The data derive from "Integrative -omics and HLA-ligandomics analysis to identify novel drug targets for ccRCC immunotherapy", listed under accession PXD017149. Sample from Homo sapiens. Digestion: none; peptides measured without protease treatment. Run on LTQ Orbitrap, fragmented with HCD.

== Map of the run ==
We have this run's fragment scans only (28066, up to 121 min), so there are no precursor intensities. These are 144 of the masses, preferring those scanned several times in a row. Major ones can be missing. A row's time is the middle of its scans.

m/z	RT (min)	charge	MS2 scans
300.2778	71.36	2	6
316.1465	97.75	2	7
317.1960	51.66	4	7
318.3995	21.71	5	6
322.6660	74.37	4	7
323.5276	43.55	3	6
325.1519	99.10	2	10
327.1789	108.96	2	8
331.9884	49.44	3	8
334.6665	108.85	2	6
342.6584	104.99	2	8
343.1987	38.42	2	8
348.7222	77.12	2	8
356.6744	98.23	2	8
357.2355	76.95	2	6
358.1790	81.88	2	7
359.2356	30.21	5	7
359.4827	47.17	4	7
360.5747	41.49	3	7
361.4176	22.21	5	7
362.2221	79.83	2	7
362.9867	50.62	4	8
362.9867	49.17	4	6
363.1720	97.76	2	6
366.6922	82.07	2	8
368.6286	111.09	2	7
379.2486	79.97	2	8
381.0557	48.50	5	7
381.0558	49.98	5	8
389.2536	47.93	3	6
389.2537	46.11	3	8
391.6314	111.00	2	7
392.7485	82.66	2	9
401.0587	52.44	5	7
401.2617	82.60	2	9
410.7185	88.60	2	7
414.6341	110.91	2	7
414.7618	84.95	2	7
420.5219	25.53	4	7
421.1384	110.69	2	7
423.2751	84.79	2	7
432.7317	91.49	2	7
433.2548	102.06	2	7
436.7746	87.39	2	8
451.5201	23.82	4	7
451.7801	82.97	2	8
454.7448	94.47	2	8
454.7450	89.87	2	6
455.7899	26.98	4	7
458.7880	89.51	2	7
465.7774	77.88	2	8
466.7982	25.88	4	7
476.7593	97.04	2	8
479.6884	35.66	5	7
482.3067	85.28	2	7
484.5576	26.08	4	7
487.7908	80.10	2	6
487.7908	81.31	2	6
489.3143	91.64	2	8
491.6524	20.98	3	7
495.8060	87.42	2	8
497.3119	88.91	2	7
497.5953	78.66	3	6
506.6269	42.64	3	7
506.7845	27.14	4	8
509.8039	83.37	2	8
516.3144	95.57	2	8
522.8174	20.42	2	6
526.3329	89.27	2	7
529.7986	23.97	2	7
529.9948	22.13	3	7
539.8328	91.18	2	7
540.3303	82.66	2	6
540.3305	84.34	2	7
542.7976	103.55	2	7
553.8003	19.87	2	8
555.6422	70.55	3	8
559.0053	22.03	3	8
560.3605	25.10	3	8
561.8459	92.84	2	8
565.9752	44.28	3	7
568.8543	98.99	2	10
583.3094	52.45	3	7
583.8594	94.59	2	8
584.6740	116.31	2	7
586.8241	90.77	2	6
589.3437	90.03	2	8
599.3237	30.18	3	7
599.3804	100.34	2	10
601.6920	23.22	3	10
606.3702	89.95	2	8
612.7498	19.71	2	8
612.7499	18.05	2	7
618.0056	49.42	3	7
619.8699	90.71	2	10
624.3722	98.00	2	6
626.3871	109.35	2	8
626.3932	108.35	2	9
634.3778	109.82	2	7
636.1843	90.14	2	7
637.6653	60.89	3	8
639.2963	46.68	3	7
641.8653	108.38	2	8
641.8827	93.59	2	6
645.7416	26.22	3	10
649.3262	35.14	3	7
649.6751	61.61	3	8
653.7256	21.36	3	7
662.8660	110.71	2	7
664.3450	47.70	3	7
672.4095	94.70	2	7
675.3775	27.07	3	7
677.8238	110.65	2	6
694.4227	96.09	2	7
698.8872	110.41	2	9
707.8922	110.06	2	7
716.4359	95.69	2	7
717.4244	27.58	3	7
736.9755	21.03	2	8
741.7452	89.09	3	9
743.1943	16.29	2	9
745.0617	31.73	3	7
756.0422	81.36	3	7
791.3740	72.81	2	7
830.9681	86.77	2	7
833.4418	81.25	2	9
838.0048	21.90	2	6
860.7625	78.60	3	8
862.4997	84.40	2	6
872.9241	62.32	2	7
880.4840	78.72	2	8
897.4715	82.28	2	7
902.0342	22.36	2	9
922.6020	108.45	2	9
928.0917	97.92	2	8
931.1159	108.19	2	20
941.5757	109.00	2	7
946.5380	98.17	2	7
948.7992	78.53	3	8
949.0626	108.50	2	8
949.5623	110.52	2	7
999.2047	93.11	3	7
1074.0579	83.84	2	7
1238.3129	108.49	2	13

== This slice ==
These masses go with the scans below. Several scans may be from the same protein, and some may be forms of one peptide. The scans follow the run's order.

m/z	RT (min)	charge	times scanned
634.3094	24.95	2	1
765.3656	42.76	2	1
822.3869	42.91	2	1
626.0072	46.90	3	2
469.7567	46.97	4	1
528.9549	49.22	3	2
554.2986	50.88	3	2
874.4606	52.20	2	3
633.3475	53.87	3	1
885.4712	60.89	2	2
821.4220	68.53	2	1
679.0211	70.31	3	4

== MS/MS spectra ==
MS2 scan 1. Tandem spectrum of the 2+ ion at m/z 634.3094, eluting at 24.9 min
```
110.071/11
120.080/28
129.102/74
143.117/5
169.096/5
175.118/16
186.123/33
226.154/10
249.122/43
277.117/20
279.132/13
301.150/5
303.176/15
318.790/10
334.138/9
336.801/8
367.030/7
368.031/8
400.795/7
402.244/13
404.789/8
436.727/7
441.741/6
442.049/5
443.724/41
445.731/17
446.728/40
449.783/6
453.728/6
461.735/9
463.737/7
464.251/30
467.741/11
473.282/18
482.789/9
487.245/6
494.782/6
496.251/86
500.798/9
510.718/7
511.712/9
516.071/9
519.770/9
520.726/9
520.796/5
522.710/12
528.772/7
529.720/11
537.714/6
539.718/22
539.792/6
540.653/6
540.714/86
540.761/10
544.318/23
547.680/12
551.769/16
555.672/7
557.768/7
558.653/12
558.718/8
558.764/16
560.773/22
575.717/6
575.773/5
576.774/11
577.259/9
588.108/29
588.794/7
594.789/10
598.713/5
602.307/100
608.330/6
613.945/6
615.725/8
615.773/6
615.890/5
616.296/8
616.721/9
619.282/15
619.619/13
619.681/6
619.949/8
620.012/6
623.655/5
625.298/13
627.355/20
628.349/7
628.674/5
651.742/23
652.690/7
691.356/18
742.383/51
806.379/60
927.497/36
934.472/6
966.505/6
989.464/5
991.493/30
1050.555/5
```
Identified fragments: y1 +R 175.12, y2 +Q 303.18, y3 +V 402.24, y4 +A 473.28, y5 +A 544.32, y6 +M[+15.9949] 691.36, y7 +D 806.38, y8 +K 934.47, y8++ 467.74, y9 +G 991.49, y9++ 496.25, y10++ +E 560.77, b2 +FE 277.12, b3 +G 334.14, b5 +KD 577.26, y6-CH4SO 627.36, y7-CH4SO 742.38, y9-CH4SO 927.50, y9-CH4SO++ 464.25, y9-H2O++ 487.25, y10-CH4SO++ 528.77, y10-H2O++ 551.77, a2 249.12, prec-CH4SO++ 602.31, prec-H2O++ 625.30, GKD internal 301.15, Imm-F 120.08
Call: FEGKDM[+15.9949]AAVQR
Confidence in the match: secure

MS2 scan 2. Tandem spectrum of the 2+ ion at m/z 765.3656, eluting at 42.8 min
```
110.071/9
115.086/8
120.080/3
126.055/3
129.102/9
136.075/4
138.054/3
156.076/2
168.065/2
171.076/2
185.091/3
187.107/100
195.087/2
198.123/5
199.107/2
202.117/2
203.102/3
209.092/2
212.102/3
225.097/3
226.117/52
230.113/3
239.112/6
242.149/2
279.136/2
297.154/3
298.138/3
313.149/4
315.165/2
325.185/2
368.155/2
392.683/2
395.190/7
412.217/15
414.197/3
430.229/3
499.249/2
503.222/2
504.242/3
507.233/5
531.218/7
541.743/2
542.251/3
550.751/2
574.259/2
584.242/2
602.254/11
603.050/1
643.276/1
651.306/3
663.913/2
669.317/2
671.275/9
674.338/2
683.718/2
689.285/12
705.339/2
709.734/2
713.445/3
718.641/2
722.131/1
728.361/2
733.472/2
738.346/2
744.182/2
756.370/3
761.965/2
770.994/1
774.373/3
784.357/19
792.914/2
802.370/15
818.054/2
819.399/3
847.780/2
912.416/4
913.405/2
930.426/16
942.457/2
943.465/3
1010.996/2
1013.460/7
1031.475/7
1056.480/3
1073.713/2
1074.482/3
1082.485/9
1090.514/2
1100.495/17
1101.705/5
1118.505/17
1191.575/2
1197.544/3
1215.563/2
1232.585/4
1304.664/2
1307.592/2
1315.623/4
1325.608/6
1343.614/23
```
Identified fragments: y2 +PA 187.11, y3 +Q 315.17, y4 +P 412.22, y5 +S 499.25, y7 +QT 728.36, b2 +HT 239.11, b3 +E 368.16, b4 +Y 531.22, b5 +A 602.25, b6 +S 689.29, b7 +I 802.37, b8 +Q 930.43, b9 +T 1031.48, b10 +S 1118.51, b11 +P 1215.56, b12 +Q 1343.61, y3-H2O 297.15, y3-NH3 298.14, y4-NH3 395.19, b5-H2O 584.24, b6-H2O 671.28, b7-H2O 784.36, b7-H2O++ 392.68, b8-H2O 912.42, b8-NH3 913.41, b9-H2O 1013.46, b9-H2O++ 507.23, b10-H2O 1100.50, b10-H2O++ 550.75, b11-H2O 1197.54, b12-H2O 1325.61, a4 503.22, a5 574.26, a7 774.37, a10 1090.51, a12 1315.62, SP internal 185.09, PQ-CO internal 198.12, QT-CO internal 202.12, QT-H2O internal 212.10, PQ internal 226.12, QT internal 230.11, IQ internal 242.15, SPQ internal 313.15, QTSP internal 414.20, SIQT internal 430.23, Imm-H 110.07, Imm-Y 136.08
Call: HTEYASIQTSPQPA
Confidence in the match: secure

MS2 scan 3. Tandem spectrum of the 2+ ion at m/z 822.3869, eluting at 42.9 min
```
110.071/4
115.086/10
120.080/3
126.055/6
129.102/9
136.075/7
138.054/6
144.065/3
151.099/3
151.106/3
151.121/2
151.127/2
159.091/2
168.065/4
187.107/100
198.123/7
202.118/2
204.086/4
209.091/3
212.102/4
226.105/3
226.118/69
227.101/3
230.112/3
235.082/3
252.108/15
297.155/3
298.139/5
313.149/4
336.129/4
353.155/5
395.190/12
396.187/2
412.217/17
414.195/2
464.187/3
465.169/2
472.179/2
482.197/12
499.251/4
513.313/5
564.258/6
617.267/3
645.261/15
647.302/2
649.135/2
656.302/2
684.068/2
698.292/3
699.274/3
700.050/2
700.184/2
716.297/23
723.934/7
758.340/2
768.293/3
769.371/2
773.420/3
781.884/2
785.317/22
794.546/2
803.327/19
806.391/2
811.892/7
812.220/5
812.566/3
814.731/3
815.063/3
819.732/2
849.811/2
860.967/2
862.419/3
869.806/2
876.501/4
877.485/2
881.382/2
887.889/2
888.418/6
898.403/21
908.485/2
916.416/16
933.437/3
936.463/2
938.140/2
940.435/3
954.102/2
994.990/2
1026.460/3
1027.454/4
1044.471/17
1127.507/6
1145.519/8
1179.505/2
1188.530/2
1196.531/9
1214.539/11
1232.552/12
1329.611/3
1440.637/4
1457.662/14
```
Compared with scan 2, this peptide measures about 114.04 Da heavier. Recurring here: scan 2's y2, y4 and y5. Shifted by that mass: that scan's b2 to 353.16 (b3 here), b3 to 482.20 (b4 here), b4 to 645.26 (b5 here), b5 to 716.30 (b6 here), b6 to 803.33 (b7 here).
Identified fragments: y2 +PA 187.11, y4 +PQ 412.22, y5 +S 499.25, b2 +NH 252.11, b3 +T 353.16, b4 +E 482.20, b5 +Y 645.26, b6 +A 716.30, b7 +S 803.33, b8 +I 916.42, b9 +Q 1044.47, b10 +T 1145.52, b11 +S 1232.55, b12 +P 1329.61, b13 +Q 1457.66, y3-H2O 297.16, y3-NH3 298.14, y4-NH3 395.19, b2-NH3 235.08, b3-NH3 336.13, b4-H2O 464.19, b4-NH3 465.17, b6-H2O 698.29, b6-NH3 699.27, b7-H2O 785.32, b8-H2O 898.40, b9-H2O 1026.46, b9-NH3 1027.45, b10-H2O 1127.51, b10-H2O++ 564.26, b11-H2O 1214.54, b12-H2O++ 656.30, b13-NH3 1440.64, a5 617.27, a8 888.42, PQ-CO internal 198.12, QT-CO internal 202.12, QT-H2O internal 212.10, PQ internal 226.12, QT internal 230.11, SPQ internal 313.15, QTSP internal 414.20, Imm-H 110.07, Imm-Y 136.08
Call: NHTEYASIQTSPQPA
Confidence in the match: secure

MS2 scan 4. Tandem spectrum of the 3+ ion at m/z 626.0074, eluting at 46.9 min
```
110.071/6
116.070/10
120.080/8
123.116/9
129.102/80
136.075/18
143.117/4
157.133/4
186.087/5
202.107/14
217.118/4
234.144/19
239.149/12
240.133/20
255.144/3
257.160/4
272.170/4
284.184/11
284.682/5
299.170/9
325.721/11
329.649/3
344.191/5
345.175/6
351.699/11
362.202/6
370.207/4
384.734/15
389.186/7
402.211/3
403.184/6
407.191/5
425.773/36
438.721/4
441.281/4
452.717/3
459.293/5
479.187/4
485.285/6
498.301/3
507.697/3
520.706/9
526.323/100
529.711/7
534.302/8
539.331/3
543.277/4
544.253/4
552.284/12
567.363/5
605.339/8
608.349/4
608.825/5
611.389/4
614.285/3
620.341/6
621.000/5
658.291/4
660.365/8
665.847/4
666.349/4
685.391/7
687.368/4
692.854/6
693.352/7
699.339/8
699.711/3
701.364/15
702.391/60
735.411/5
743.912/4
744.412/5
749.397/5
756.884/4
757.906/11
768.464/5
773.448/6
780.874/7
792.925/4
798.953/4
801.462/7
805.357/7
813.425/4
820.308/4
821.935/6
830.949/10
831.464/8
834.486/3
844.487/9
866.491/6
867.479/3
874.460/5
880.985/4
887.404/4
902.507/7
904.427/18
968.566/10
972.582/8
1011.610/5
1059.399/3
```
Identified fragments: y2 +KS 234.14, y3 +Q 362.20, y6 +NAI 660.37, y7 +I 773.45, y8 +A 844.49, y9 +K 972.58, y13++ 735.41, y14++ +D 792.93, y15++ +Y 874.46, b3 +KYD 407.19, b4 +H 544.25, b5 +N 658.29, b5++ 329.65, b6 +F 805.36, b6++ 403.18, b7 +V 904.43, b7++ 452.72, b9++ +KA 552.28, b10++ +I 608.83, b11++ +N 665.85, b12++ +A 701.36, b13++ +I 757.91, b14++ +Q 821.94, y2-NH3 217.12, y3-H2O 344.19, y3-NH3 345.18, b7-NH3 887.40, b9-H2O++ 543.28, b12-NH3++ 692.85, b13-NH3++ 749.40, b14-NH3++ 813.43, AIN internal 299.17, AINA internal 370.21, AIQK internal 441.28, Imm-H 110.07, Imm-F 120.08, Imm-Y 136.08, b11++ 13C 666.35, b12-NH3++ 13C 693.35
Call: KYDHNFVKAINAIQKS
Confidence in the match: secure

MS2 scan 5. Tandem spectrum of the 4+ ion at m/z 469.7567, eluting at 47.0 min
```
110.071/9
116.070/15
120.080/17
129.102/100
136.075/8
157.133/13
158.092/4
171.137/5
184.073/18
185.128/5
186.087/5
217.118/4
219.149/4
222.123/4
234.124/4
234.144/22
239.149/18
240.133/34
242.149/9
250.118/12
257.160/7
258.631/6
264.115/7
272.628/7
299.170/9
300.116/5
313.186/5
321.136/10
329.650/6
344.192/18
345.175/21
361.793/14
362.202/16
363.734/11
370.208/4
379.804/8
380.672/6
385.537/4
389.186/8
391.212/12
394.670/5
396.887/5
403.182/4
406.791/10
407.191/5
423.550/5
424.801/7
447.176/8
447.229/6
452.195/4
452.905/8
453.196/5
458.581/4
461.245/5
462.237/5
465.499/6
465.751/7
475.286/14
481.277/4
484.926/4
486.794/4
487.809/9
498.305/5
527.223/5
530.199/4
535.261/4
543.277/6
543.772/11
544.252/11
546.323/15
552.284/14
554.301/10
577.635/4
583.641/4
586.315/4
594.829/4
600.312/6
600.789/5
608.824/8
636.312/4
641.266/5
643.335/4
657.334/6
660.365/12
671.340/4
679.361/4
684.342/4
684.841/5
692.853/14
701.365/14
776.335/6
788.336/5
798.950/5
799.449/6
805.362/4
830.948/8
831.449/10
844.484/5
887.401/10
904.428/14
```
The same neutral mass as scan 4, at another charge and at about the same time. The peaks in common include scan 4's b7, b9++, b10++, b12++, y2, y3, y6 and y8.
Identified fragments: y2 +KS 234.14, y3 +Q 362.20, y4 +I 475.29, y5 +A 546.32, y6 +N 660.37, y8 +AI 844.48, y9++ +K 486.79, b3 +KYD 407.19, b4 +H 544.25, b4++ 272.63, b5++ +N 329.65, b6 +F 805.36, b6++ 403.18, b7 +V 904.43, b9++ +KA 552.28, b10++ +I 608.82, b12++ +NA 701.37, y2-NH3 217.12, y3-H2O 344.19, y3-NH3 345.18, y6-NH3 643.34, b4-NH3 527.22, b4-NH3++ 264.12, b5-NH3 641.27, b5-NH3++ 321.14, b6-NH3 788.34, b6-NH3++ 394.67, b7-NH3 887.40, b9-H2O++ 543.28, b9-NH3++ 543.77, b10-NH3++ 600.31, b11-NH3++ 657.33, b12-NH3++ 692.85, prec-NH3++++ 465.50, AI-CO internal 157.13, NA-CO internal 158.09, AI internal 185.13, NA internal 186.09, IQ internal 242.15, QK internal 257.16, AIN internal 299.17, AIQ internal 313.19, AINA internal 370.21, YDHN internal 530.20, Imm-H 110.07, Imm-F 120.08, Imm-Y 136.08, prec-NH3++++ 13C 465.75
Call: KYDHNFVKAINAIQKS
Confidence in the match: secure

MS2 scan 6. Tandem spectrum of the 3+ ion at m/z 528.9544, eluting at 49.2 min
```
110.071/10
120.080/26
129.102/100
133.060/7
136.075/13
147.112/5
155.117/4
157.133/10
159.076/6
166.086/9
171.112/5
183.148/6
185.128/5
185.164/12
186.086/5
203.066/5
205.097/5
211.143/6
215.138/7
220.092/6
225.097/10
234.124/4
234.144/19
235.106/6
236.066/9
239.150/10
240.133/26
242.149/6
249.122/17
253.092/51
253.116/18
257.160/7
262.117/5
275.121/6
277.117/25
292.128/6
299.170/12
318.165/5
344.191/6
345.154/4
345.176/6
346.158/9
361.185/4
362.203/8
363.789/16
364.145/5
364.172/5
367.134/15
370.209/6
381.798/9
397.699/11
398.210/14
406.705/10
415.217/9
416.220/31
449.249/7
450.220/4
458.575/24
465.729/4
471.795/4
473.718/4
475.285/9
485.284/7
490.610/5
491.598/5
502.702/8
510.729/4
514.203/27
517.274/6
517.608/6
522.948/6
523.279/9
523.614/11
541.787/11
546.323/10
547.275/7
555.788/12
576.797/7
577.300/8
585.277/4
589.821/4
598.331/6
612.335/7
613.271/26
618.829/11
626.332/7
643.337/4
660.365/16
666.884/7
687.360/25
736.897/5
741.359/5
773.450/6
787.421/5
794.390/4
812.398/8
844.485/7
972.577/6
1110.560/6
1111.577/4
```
Relative to scan 5, the neutral mass is about 291.16 Da lighter. The peaks in common include scan 5's y2, y3, y4, y5, y6 and y8. Moved by the same mass, divided by the ion's charge: that scan's b4 to 253.09 (b2 here), b6 to 514.20 (b4 here), b7 to 613.27 (b5 here), b9++ to 406.71 (b7++ here), b12++ to 555.79 (b10++ here).
Identified fragments: y2 +KS 234.14, y3 +Q 362.20, y4 +I 475.29, y5 +A 546.32, y6 +N 660.37, y7 +I 773.45, y8 +A 844.49, y9 +K 972.58, y12++ +NFV 666.88, y13+++ +H 490.61, b2 +DH 253.09, b3 +N 367.13, b4 +F 514.20, b5 +V 613.27, b6 +K 741.36, b7 +A 812.40, b7++ 406.71, b10 +INA 1110.56, b10++ 555.79, y3-H2O 344.19, y3-NH3 345.18, y6-NH3 643.34, b7-H2O 794.39, b7-H2O++ 397.70, b10-NH3++ 547.28, a2 225.10, a5 585.28, prec-H2O+++ 522.95, prec-NH3+++ 523.28, AIN internal 299.17, NFV internal 361.19, AINA internal 370.21, Imm-H 110.07, Imm-F 120.08, prec-NH3+++ 13C 523.61
Call: DHNFVKAINAIQKS
Confidence in the match: secure

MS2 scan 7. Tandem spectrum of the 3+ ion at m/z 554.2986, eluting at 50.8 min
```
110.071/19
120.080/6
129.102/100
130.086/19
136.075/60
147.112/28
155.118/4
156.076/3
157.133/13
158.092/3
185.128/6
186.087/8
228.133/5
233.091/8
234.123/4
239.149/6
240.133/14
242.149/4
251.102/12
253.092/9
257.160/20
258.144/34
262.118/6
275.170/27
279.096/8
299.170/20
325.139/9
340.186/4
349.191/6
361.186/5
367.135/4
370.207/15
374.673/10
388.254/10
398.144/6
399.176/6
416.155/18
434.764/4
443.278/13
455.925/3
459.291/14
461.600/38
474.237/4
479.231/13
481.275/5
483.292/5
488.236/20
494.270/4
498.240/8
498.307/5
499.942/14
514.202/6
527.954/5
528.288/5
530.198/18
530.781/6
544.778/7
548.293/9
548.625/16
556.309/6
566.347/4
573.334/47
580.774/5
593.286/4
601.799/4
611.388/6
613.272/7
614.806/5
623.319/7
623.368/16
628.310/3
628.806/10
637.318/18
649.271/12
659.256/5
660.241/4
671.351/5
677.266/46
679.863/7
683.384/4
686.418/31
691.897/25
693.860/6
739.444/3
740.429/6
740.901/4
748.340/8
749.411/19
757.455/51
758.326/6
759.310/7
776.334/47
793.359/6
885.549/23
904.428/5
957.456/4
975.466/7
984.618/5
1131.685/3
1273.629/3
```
Identified fragments: y1 +K 147.11, y2 +Q 275.17, y3 +I 388.25, y4 +A 459.29, y5 +N 573.33, y6 +I 686.42, y7 +A 757.46, y8 +K 885.55, y8++ 443.28, y9 +V 984.62, y10 +F 1131.69, y10++ 566.35, y11++ +N 623.37, y12++ +H 691.90, y12+++ 461.60, y13++ +D 749.41, y13+++ 499.94, b2 +YD 279.10, b3 +H 416.16, b4 +N 530.20, b5 +F 677.27, b6 +V 776.33, b7 +K 904.43, b8 +A 975.47, b8++ 488.24, b9++ +I 544.78, b10++ +N 601.80, b11 +A 1273.63, b11++ 637.32, b12++ +I 693.86, y1-H2O 129.10, y1-NH3 130.09, y2-H2O 257.16, y2-NH3 258.14, y5-NH3 556.31, y7-NH3 740.43, y8-NH3++ 434.76, y12-NH3++ 683.38, y13-NH3++ 740.90, b3-H2O 398.14, b5-H2O 659.26, b5-NH3 660.24, b6-H2O 758.33, b6-NH3 759.31, b8-H2O 957.46, b8-H2O++ 479.23, b10-NH3++ 593.29, b11-H2O++ 628.31, b11-NH3++ 628.81, a2 251.10, a5 649.27, a6 748.34, prec-H2O+++ 548.29, prec-NH3+++ 548.63, AI-CO internal 157.13, NA-CO internal 158.09, AI internal 185.13, NA internal 186.09, IN internal 228.13, NF-CO internal 234.12, IQ internal 242.15, DH internal 253.09, NF internal 262.12, AIN internal 299.17, NFV internal 361.19, DHN internal 367.14, AINA internal 370.21, HNF internal 399.18, DHNF internal 514.20, Imm-H 110.07, Imm-F 120.08, Imm-Y 136.08
Call: YDHNFVKAINAIQK
Confidence in the match: secure

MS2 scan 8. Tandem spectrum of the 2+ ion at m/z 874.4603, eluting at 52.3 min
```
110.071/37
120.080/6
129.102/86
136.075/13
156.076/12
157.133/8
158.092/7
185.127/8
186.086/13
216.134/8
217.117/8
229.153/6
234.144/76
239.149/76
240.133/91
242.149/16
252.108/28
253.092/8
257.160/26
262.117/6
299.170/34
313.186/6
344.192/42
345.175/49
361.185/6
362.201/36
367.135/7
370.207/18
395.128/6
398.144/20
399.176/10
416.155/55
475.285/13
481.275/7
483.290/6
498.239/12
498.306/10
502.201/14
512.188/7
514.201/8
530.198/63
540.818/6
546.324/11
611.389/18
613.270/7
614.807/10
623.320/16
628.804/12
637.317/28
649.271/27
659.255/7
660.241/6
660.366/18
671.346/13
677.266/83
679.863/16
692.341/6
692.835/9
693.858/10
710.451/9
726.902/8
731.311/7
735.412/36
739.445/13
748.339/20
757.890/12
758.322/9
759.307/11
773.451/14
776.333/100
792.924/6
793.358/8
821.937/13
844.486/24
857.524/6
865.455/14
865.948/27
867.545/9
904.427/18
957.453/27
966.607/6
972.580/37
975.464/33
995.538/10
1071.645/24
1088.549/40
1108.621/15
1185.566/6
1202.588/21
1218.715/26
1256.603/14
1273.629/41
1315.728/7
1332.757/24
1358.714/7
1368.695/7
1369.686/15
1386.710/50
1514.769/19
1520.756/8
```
Relative to scan 7, this peptide measures about 87.03 Da heavier. Recurring here: that scan's b4, b5, b6, b7, b8, b11, b11++ and b12++. Moved by the same mass: that scan's y1 to 234.14 (y2 here), y2 to 362.20 (y3 here), y3 to 475.29 (y4 here), y4 to 546.32 (y5 here), y5 to 660.37 (y6 here).
Identified fragments: y2 +KS 234.14, y3 +Q 362.20, y4 +I 475.29, y5 +A 546.32, y6 +N 660.37, y7 +I 773.45, y8 +A 844.49, y9 +K 972.58, y10 +V 1071.65, y11 +F 1218.72, y12 +N 1332.76, y13++ +H 735.41, y14++ +D 792.92, b3 +YDH 416.16, b4 +N 530.20, b5 +F 677.27, b6 +V 776.33, b7 +K 904.43, b8 +A 975.46, b9 +I 1088.55, b10 +N 1202.59, b11 +A 1273.63, b11++ 637.32, b12 +I 1386.71, b12++ 693.86, b13 +Q 1514.77, b13++ 757.89, b14++ +K 821.94, y2-H2O 216.13, y2-NH3 217.12, y3-H2O 344.19, y3-NH3 345.18, y12-NH3 1315.73, y13-NH3++ 726.90, b3-H2O 398.14, b4-H2O 512.19, b5-H2O 659.26, b5-NH3 660.24, b6-H2O 758.32, b6-NH3 759.31, b8-H2O 957.45, b10-NH3 1185.57, b11-NH3 1256.60, b11-NH3++ 628.80, b12-H2O 1368.70, b12-NH3 1369.69, a4 502.20, a5 649.27, a6 748.34, a12 1358.71, prec-H2O++ 865.46, prec-NH3++ 865.95, AI-CO internal 157.13, NA-CO internal 158.09, AI internal 185.13, NA internal 186.09, IQ internal 242.15, HN internal 252.11, DH internal 253.09, QK internal 257.16, NF internal 262.12, AIN internal 299.17, AIQ internal 313.19, NFV internal 361.19, DHN internal 367.14, AINA internal 370.21, HNF internal 399.18, DHNF internal 514.20, Imm-H 110.07, Imm-F 120.08, Imm-Y 136.08
Call: YDHNFVKAINAIQKS
Confidence in the match: secure

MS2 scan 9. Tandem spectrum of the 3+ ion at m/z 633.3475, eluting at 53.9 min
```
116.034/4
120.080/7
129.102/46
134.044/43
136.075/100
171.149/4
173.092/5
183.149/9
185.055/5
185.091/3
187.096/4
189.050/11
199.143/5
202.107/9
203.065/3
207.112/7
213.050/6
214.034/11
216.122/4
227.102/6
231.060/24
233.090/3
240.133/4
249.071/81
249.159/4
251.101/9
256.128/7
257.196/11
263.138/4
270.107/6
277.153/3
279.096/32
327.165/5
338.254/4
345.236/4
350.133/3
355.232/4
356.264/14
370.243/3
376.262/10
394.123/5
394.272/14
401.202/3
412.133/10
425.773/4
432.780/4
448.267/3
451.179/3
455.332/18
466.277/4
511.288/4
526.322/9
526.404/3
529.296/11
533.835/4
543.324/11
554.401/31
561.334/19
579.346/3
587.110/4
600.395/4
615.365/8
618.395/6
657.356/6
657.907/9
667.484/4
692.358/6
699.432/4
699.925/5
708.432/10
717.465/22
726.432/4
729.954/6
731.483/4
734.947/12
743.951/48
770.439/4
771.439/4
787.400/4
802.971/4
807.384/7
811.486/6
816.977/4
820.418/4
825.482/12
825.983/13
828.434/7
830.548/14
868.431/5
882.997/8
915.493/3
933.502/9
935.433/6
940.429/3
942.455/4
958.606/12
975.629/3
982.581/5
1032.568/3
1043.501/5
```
Identified fragments: y1 +D 134.04, y2 +D 249.07, y3 +Y 412.13, y8 940.43, b2 +KK 257.20, b2++ 129.10, b3 +V 356.26, b4 +V 455.33, b5 +V 554.40, b6 +Y 717.47, b7 +L 830.55, b8 +Q 958.61, b10++ +KL 600.40, b11++ +D 657.91, b12++ +T 708.43, b13++ +A 743.95, b14++ +Y 825.48, b15++ +D 883.00, y1-H2O 116.03, y2-H2O 231.06, y3-H2O 394.12, b3-H2O 338.25, b12-H2O++ 699.43, b12-NH3++ 699.93, b13-H2O++ 734.95, a5 526.40, VV-CO internal 171.15, TA internal 173.09, VV internal 199.14, YL-CO internal 249.16, YD-CO internal 251.10, VY internal 263.14, YL internal 277.15, YD internal 279.10, AYD internal 350.13, LQK internal 370.24, LDTA internal 401.20, DTAY internal 451.18, Imm-Y 136.08, b14++ 13C 825.98
Call: KKVVVYLQKLDTAYDD
Confidence in the match: secure

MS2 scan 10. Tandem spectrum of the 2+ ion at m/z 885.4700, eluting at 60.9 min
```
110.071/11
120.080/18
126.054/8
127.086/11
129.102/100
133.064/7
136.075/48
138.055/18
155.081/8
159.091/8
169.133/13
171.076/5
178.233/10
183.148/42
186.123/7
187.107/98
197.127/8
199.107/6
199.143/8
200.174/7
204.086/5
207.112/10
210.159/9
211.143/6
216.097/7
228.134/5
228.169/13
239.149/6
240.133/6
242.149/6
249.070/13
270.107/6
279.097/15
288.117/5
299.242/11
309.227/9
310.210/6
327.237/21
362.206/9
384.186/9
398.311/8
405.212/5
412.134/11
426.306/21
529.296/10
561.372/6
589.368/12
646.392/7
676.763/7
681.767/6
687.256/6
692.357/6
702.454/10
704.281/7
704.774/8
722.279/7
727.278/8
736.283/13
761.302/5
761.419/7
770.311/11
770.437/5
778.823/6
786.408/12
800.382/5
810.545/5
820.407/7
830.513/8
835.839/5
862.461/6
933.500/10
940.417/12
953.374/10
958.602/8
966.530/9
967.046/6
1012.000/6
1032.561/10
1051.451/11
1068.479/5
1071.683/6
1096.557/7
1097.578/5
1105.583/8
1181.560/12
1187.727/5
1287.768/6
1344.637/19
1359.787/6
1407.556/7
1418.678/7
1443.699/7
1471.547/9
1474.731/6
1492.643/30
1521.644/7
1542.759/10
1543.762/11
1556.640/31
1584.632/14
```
Compared with scan 9, this peptide measures about 128.10 Da lighter. The peaks in common include scan 9's y2, y3 and y8. Moved by the same mass: that scan's b3 to 228.17 (b2 here), b4 to 327.24 (b3 here), b5 to 426.31 (b4 here), b6 to 589.37 (b5 here), b7 to 702.45 (b6 here).
Identified fragments: y2 +DD 249.07, y3 +Y 412.13, y8 940.42, y9 +Q 1068.48, y10 +L 1181.56, y11 +Y 1344.64, y12 +V 1443.70, y13 +V 1542.76, b2 +KV 228.17, b3 +V 327.24, b4 +V 426.31, b5 +Y 589.37, b6 +L 702.45, b7 +Q 830.51, b8 +K 958.60, b9 +L 1071.68, b11 +DT 1287.77, y9-NH3 1051.45, b2-H2O 210.16, b2-NH3 211.14, b3-H2O 309.23, b3-NH3 310.21, a2 200.17, a3 299.24, a4 398.31, a5 561.37, DTA-H2O internal 270.11, DTA internal 288.12, VVY internal 362.21, YLQ internal 405.21, Imm-Y 136.08, y13 13C 1543.76
Call: KVVVYLQKLDTAYDD
Confidence in the match: secure

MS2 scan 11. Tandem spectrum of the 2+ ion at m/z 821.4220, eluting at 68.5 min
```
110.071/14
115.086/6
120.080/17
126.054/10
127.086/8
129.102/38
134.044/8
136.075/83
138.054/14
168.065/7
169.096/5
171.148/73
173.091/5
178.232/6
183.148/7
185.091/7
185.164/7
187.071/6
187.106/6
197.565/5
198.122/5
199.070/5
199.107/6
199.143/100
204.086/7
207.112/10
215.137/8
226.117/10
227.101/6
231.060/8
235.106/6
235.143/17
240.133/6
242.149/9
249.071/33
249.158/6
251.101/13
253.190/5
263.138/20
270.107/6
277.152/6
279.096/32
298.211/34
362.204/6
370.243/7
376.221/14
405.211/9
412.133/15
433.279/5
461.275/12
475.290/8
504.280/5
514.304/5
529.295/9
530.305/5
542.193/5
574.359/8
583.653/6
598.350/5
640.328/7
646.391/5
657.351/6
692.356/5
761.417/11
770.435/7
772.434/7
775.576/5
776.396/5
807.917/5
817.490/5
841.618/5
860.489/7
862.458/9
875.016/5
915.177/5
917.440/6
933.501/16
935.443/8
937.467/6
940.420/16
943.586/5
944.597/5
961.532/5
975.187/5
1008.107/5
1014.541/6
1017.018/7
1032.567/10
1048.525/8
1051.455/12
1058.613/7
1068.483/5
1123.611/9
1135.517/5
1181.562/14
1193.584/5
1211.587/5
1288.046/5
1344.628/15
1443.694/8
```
Against scan 10, the neutral mass is about 128.10 Da lighter. The peaks in common include scan 10's y2, y3, y8, y9, y10, y11 and y12. Moved by the same mass: scan 10's b3 to 199.14 (b2 here), b4 to 298.21 (b3 here), b5 to 461.28 (b4 here), b6 to 574.36 (b5 here), b9 to 943.59 (b8 here).
Identified fragments: y1 +D 134.04, y2 +D 249.07, y3 +Y 412.13, y8 940.42, y9 +Q 1068.48, y10 +L 1181.56, y11 +Y 1344.63, y12 +V 1443.69, b2 +VV 199.14, b3 +V 298.21, b4 +Y 461.28, b5 +L 574.36, b8 +QKL 943.59, b9 +D 1058.61, y2-H2O 231.06, y9-NH3 1051.46, a2 171.15, a4 433.28, TA internal 173.09, AY-CO internal 207.11, AY internal 235.11, VY-CO internal 235.14, LQ internal 242.15, YL-CO internal 249.16, YD-CO internal 251.10, VY internal 263.14, YL internal 277.15, YD internal 279.10, VVY internal 362.20, LQK internal 370.24, VYL internal 376.22, YLQ internal 405.21, VVYL internal 475.29, VYLQ internal 504.28, Imm-Y 136.08, b8 13C 944.60
Call: VVVYLQKLDTAYDD
Confidence in the match: secure

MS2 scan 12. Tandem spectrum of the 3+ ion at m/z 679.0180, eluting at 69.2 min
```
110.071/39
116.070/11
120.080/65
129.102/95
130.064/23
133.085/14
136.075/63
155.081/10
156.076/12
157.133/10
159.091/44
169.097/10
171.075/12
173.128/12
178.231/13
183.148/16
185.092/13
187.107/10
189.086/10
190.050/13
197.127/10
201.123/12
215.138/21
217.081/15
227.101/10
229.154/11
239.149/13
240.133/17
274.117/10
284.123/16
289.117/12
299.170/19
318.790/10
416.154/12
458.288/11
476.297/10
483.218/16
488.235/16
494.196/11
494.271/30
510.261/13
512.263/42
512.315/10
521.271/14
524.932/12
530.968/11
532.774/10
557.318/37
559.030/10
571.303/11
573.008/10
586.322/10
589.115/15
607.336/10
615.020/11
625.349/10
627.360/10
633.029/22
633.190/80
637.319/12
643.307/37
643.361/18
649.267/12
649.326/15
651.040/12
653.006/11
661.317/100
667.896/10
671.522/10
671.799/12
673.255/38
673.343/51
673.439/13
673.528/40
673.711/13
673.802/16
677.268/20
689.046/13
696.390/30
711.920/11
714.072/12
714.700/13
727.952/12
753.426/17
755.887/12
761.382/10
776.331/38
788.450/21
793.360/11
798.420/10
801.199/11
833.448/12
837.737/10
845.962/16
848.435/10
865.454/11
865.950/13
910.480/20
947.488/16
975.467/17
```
Relative to scan 8, the neutral mass is about 287.13 Da heavier. The peaks in common include that scan's b3, b5, b6, b8 and b11++. Moved by the same mass: that scan's y2 to 521.27 (y4 here), y3 to 649.33 (y5 here), y5 to 833.45 (y7 here), y6 to 947.49 (y8 here).
Identified fragments: y4 521.27, y5 +Q 649.33, y7 +AI 833.45, y8 +N 947.49, y13++ 753.43, y15+++ +HN 586.32, b3 +YDH 416.15, b5 +NF 677.27, b6 +V 776.33, b8 +KA 975.47, b8++ 488.24, b11++ +INA 637.32, b15++ 865.45, a5 649.27, prec-NH3+++ 673.34, AIN internal 299.17, Imm-H 110.07, Imm-F 120.08, Imm-Y 136.08, Imm-W 159.09, b15++ 13C 865.95
Call: YDHNFVKAINAIQKSWT
Confidence in the match: secure

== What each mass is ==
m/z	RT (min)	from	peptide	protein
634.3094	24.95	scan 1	FEGKDM[+15.9949]AAVQR	TAGLN
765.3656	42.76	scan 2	HTEYASIQTSPQPA	SIRPA
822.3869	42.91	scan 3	NHTEYASIQTSPQPA	SIRPA
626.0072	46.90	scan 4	KYDHNFVKAINAIQKS	CTSC
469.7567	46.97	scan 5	KYDHNFVKAINAIQKS	CTSC
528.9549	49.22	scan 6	DHNFVKAINAIQKS	CTSC
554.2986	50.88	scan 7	YDHNFVKAINAIQK	CTSC
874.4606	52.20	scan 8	YDHNFVKAINAIQKS	CTSC
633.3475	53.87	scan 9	KKVVVYLQKLDTAYDD	CTSC
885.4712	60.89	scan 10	KVVVYLQKLDTAYDD	CTSC
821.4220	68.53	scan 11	VVVYLQKLDTAYDD	CTSC
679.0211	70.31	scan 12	YDHNFVKAINAIQKSWT	CTSC

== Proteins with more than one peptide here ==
- Scans 2 and 3: 2 peptides of Tyrosine-protein phosphatase non-receptor type substrate 1 (SIRPA, P78324). These scans cover residues 449-463 of its 504 residues.
- Scans 4, 5, 6, 7, 8, 9, 10, 11 and 12: 8 peptides of Dipeptidyl peptidase 1 (CTSC, P53634). These scans cover residues 62-77 and 169-186 of its 463 residues.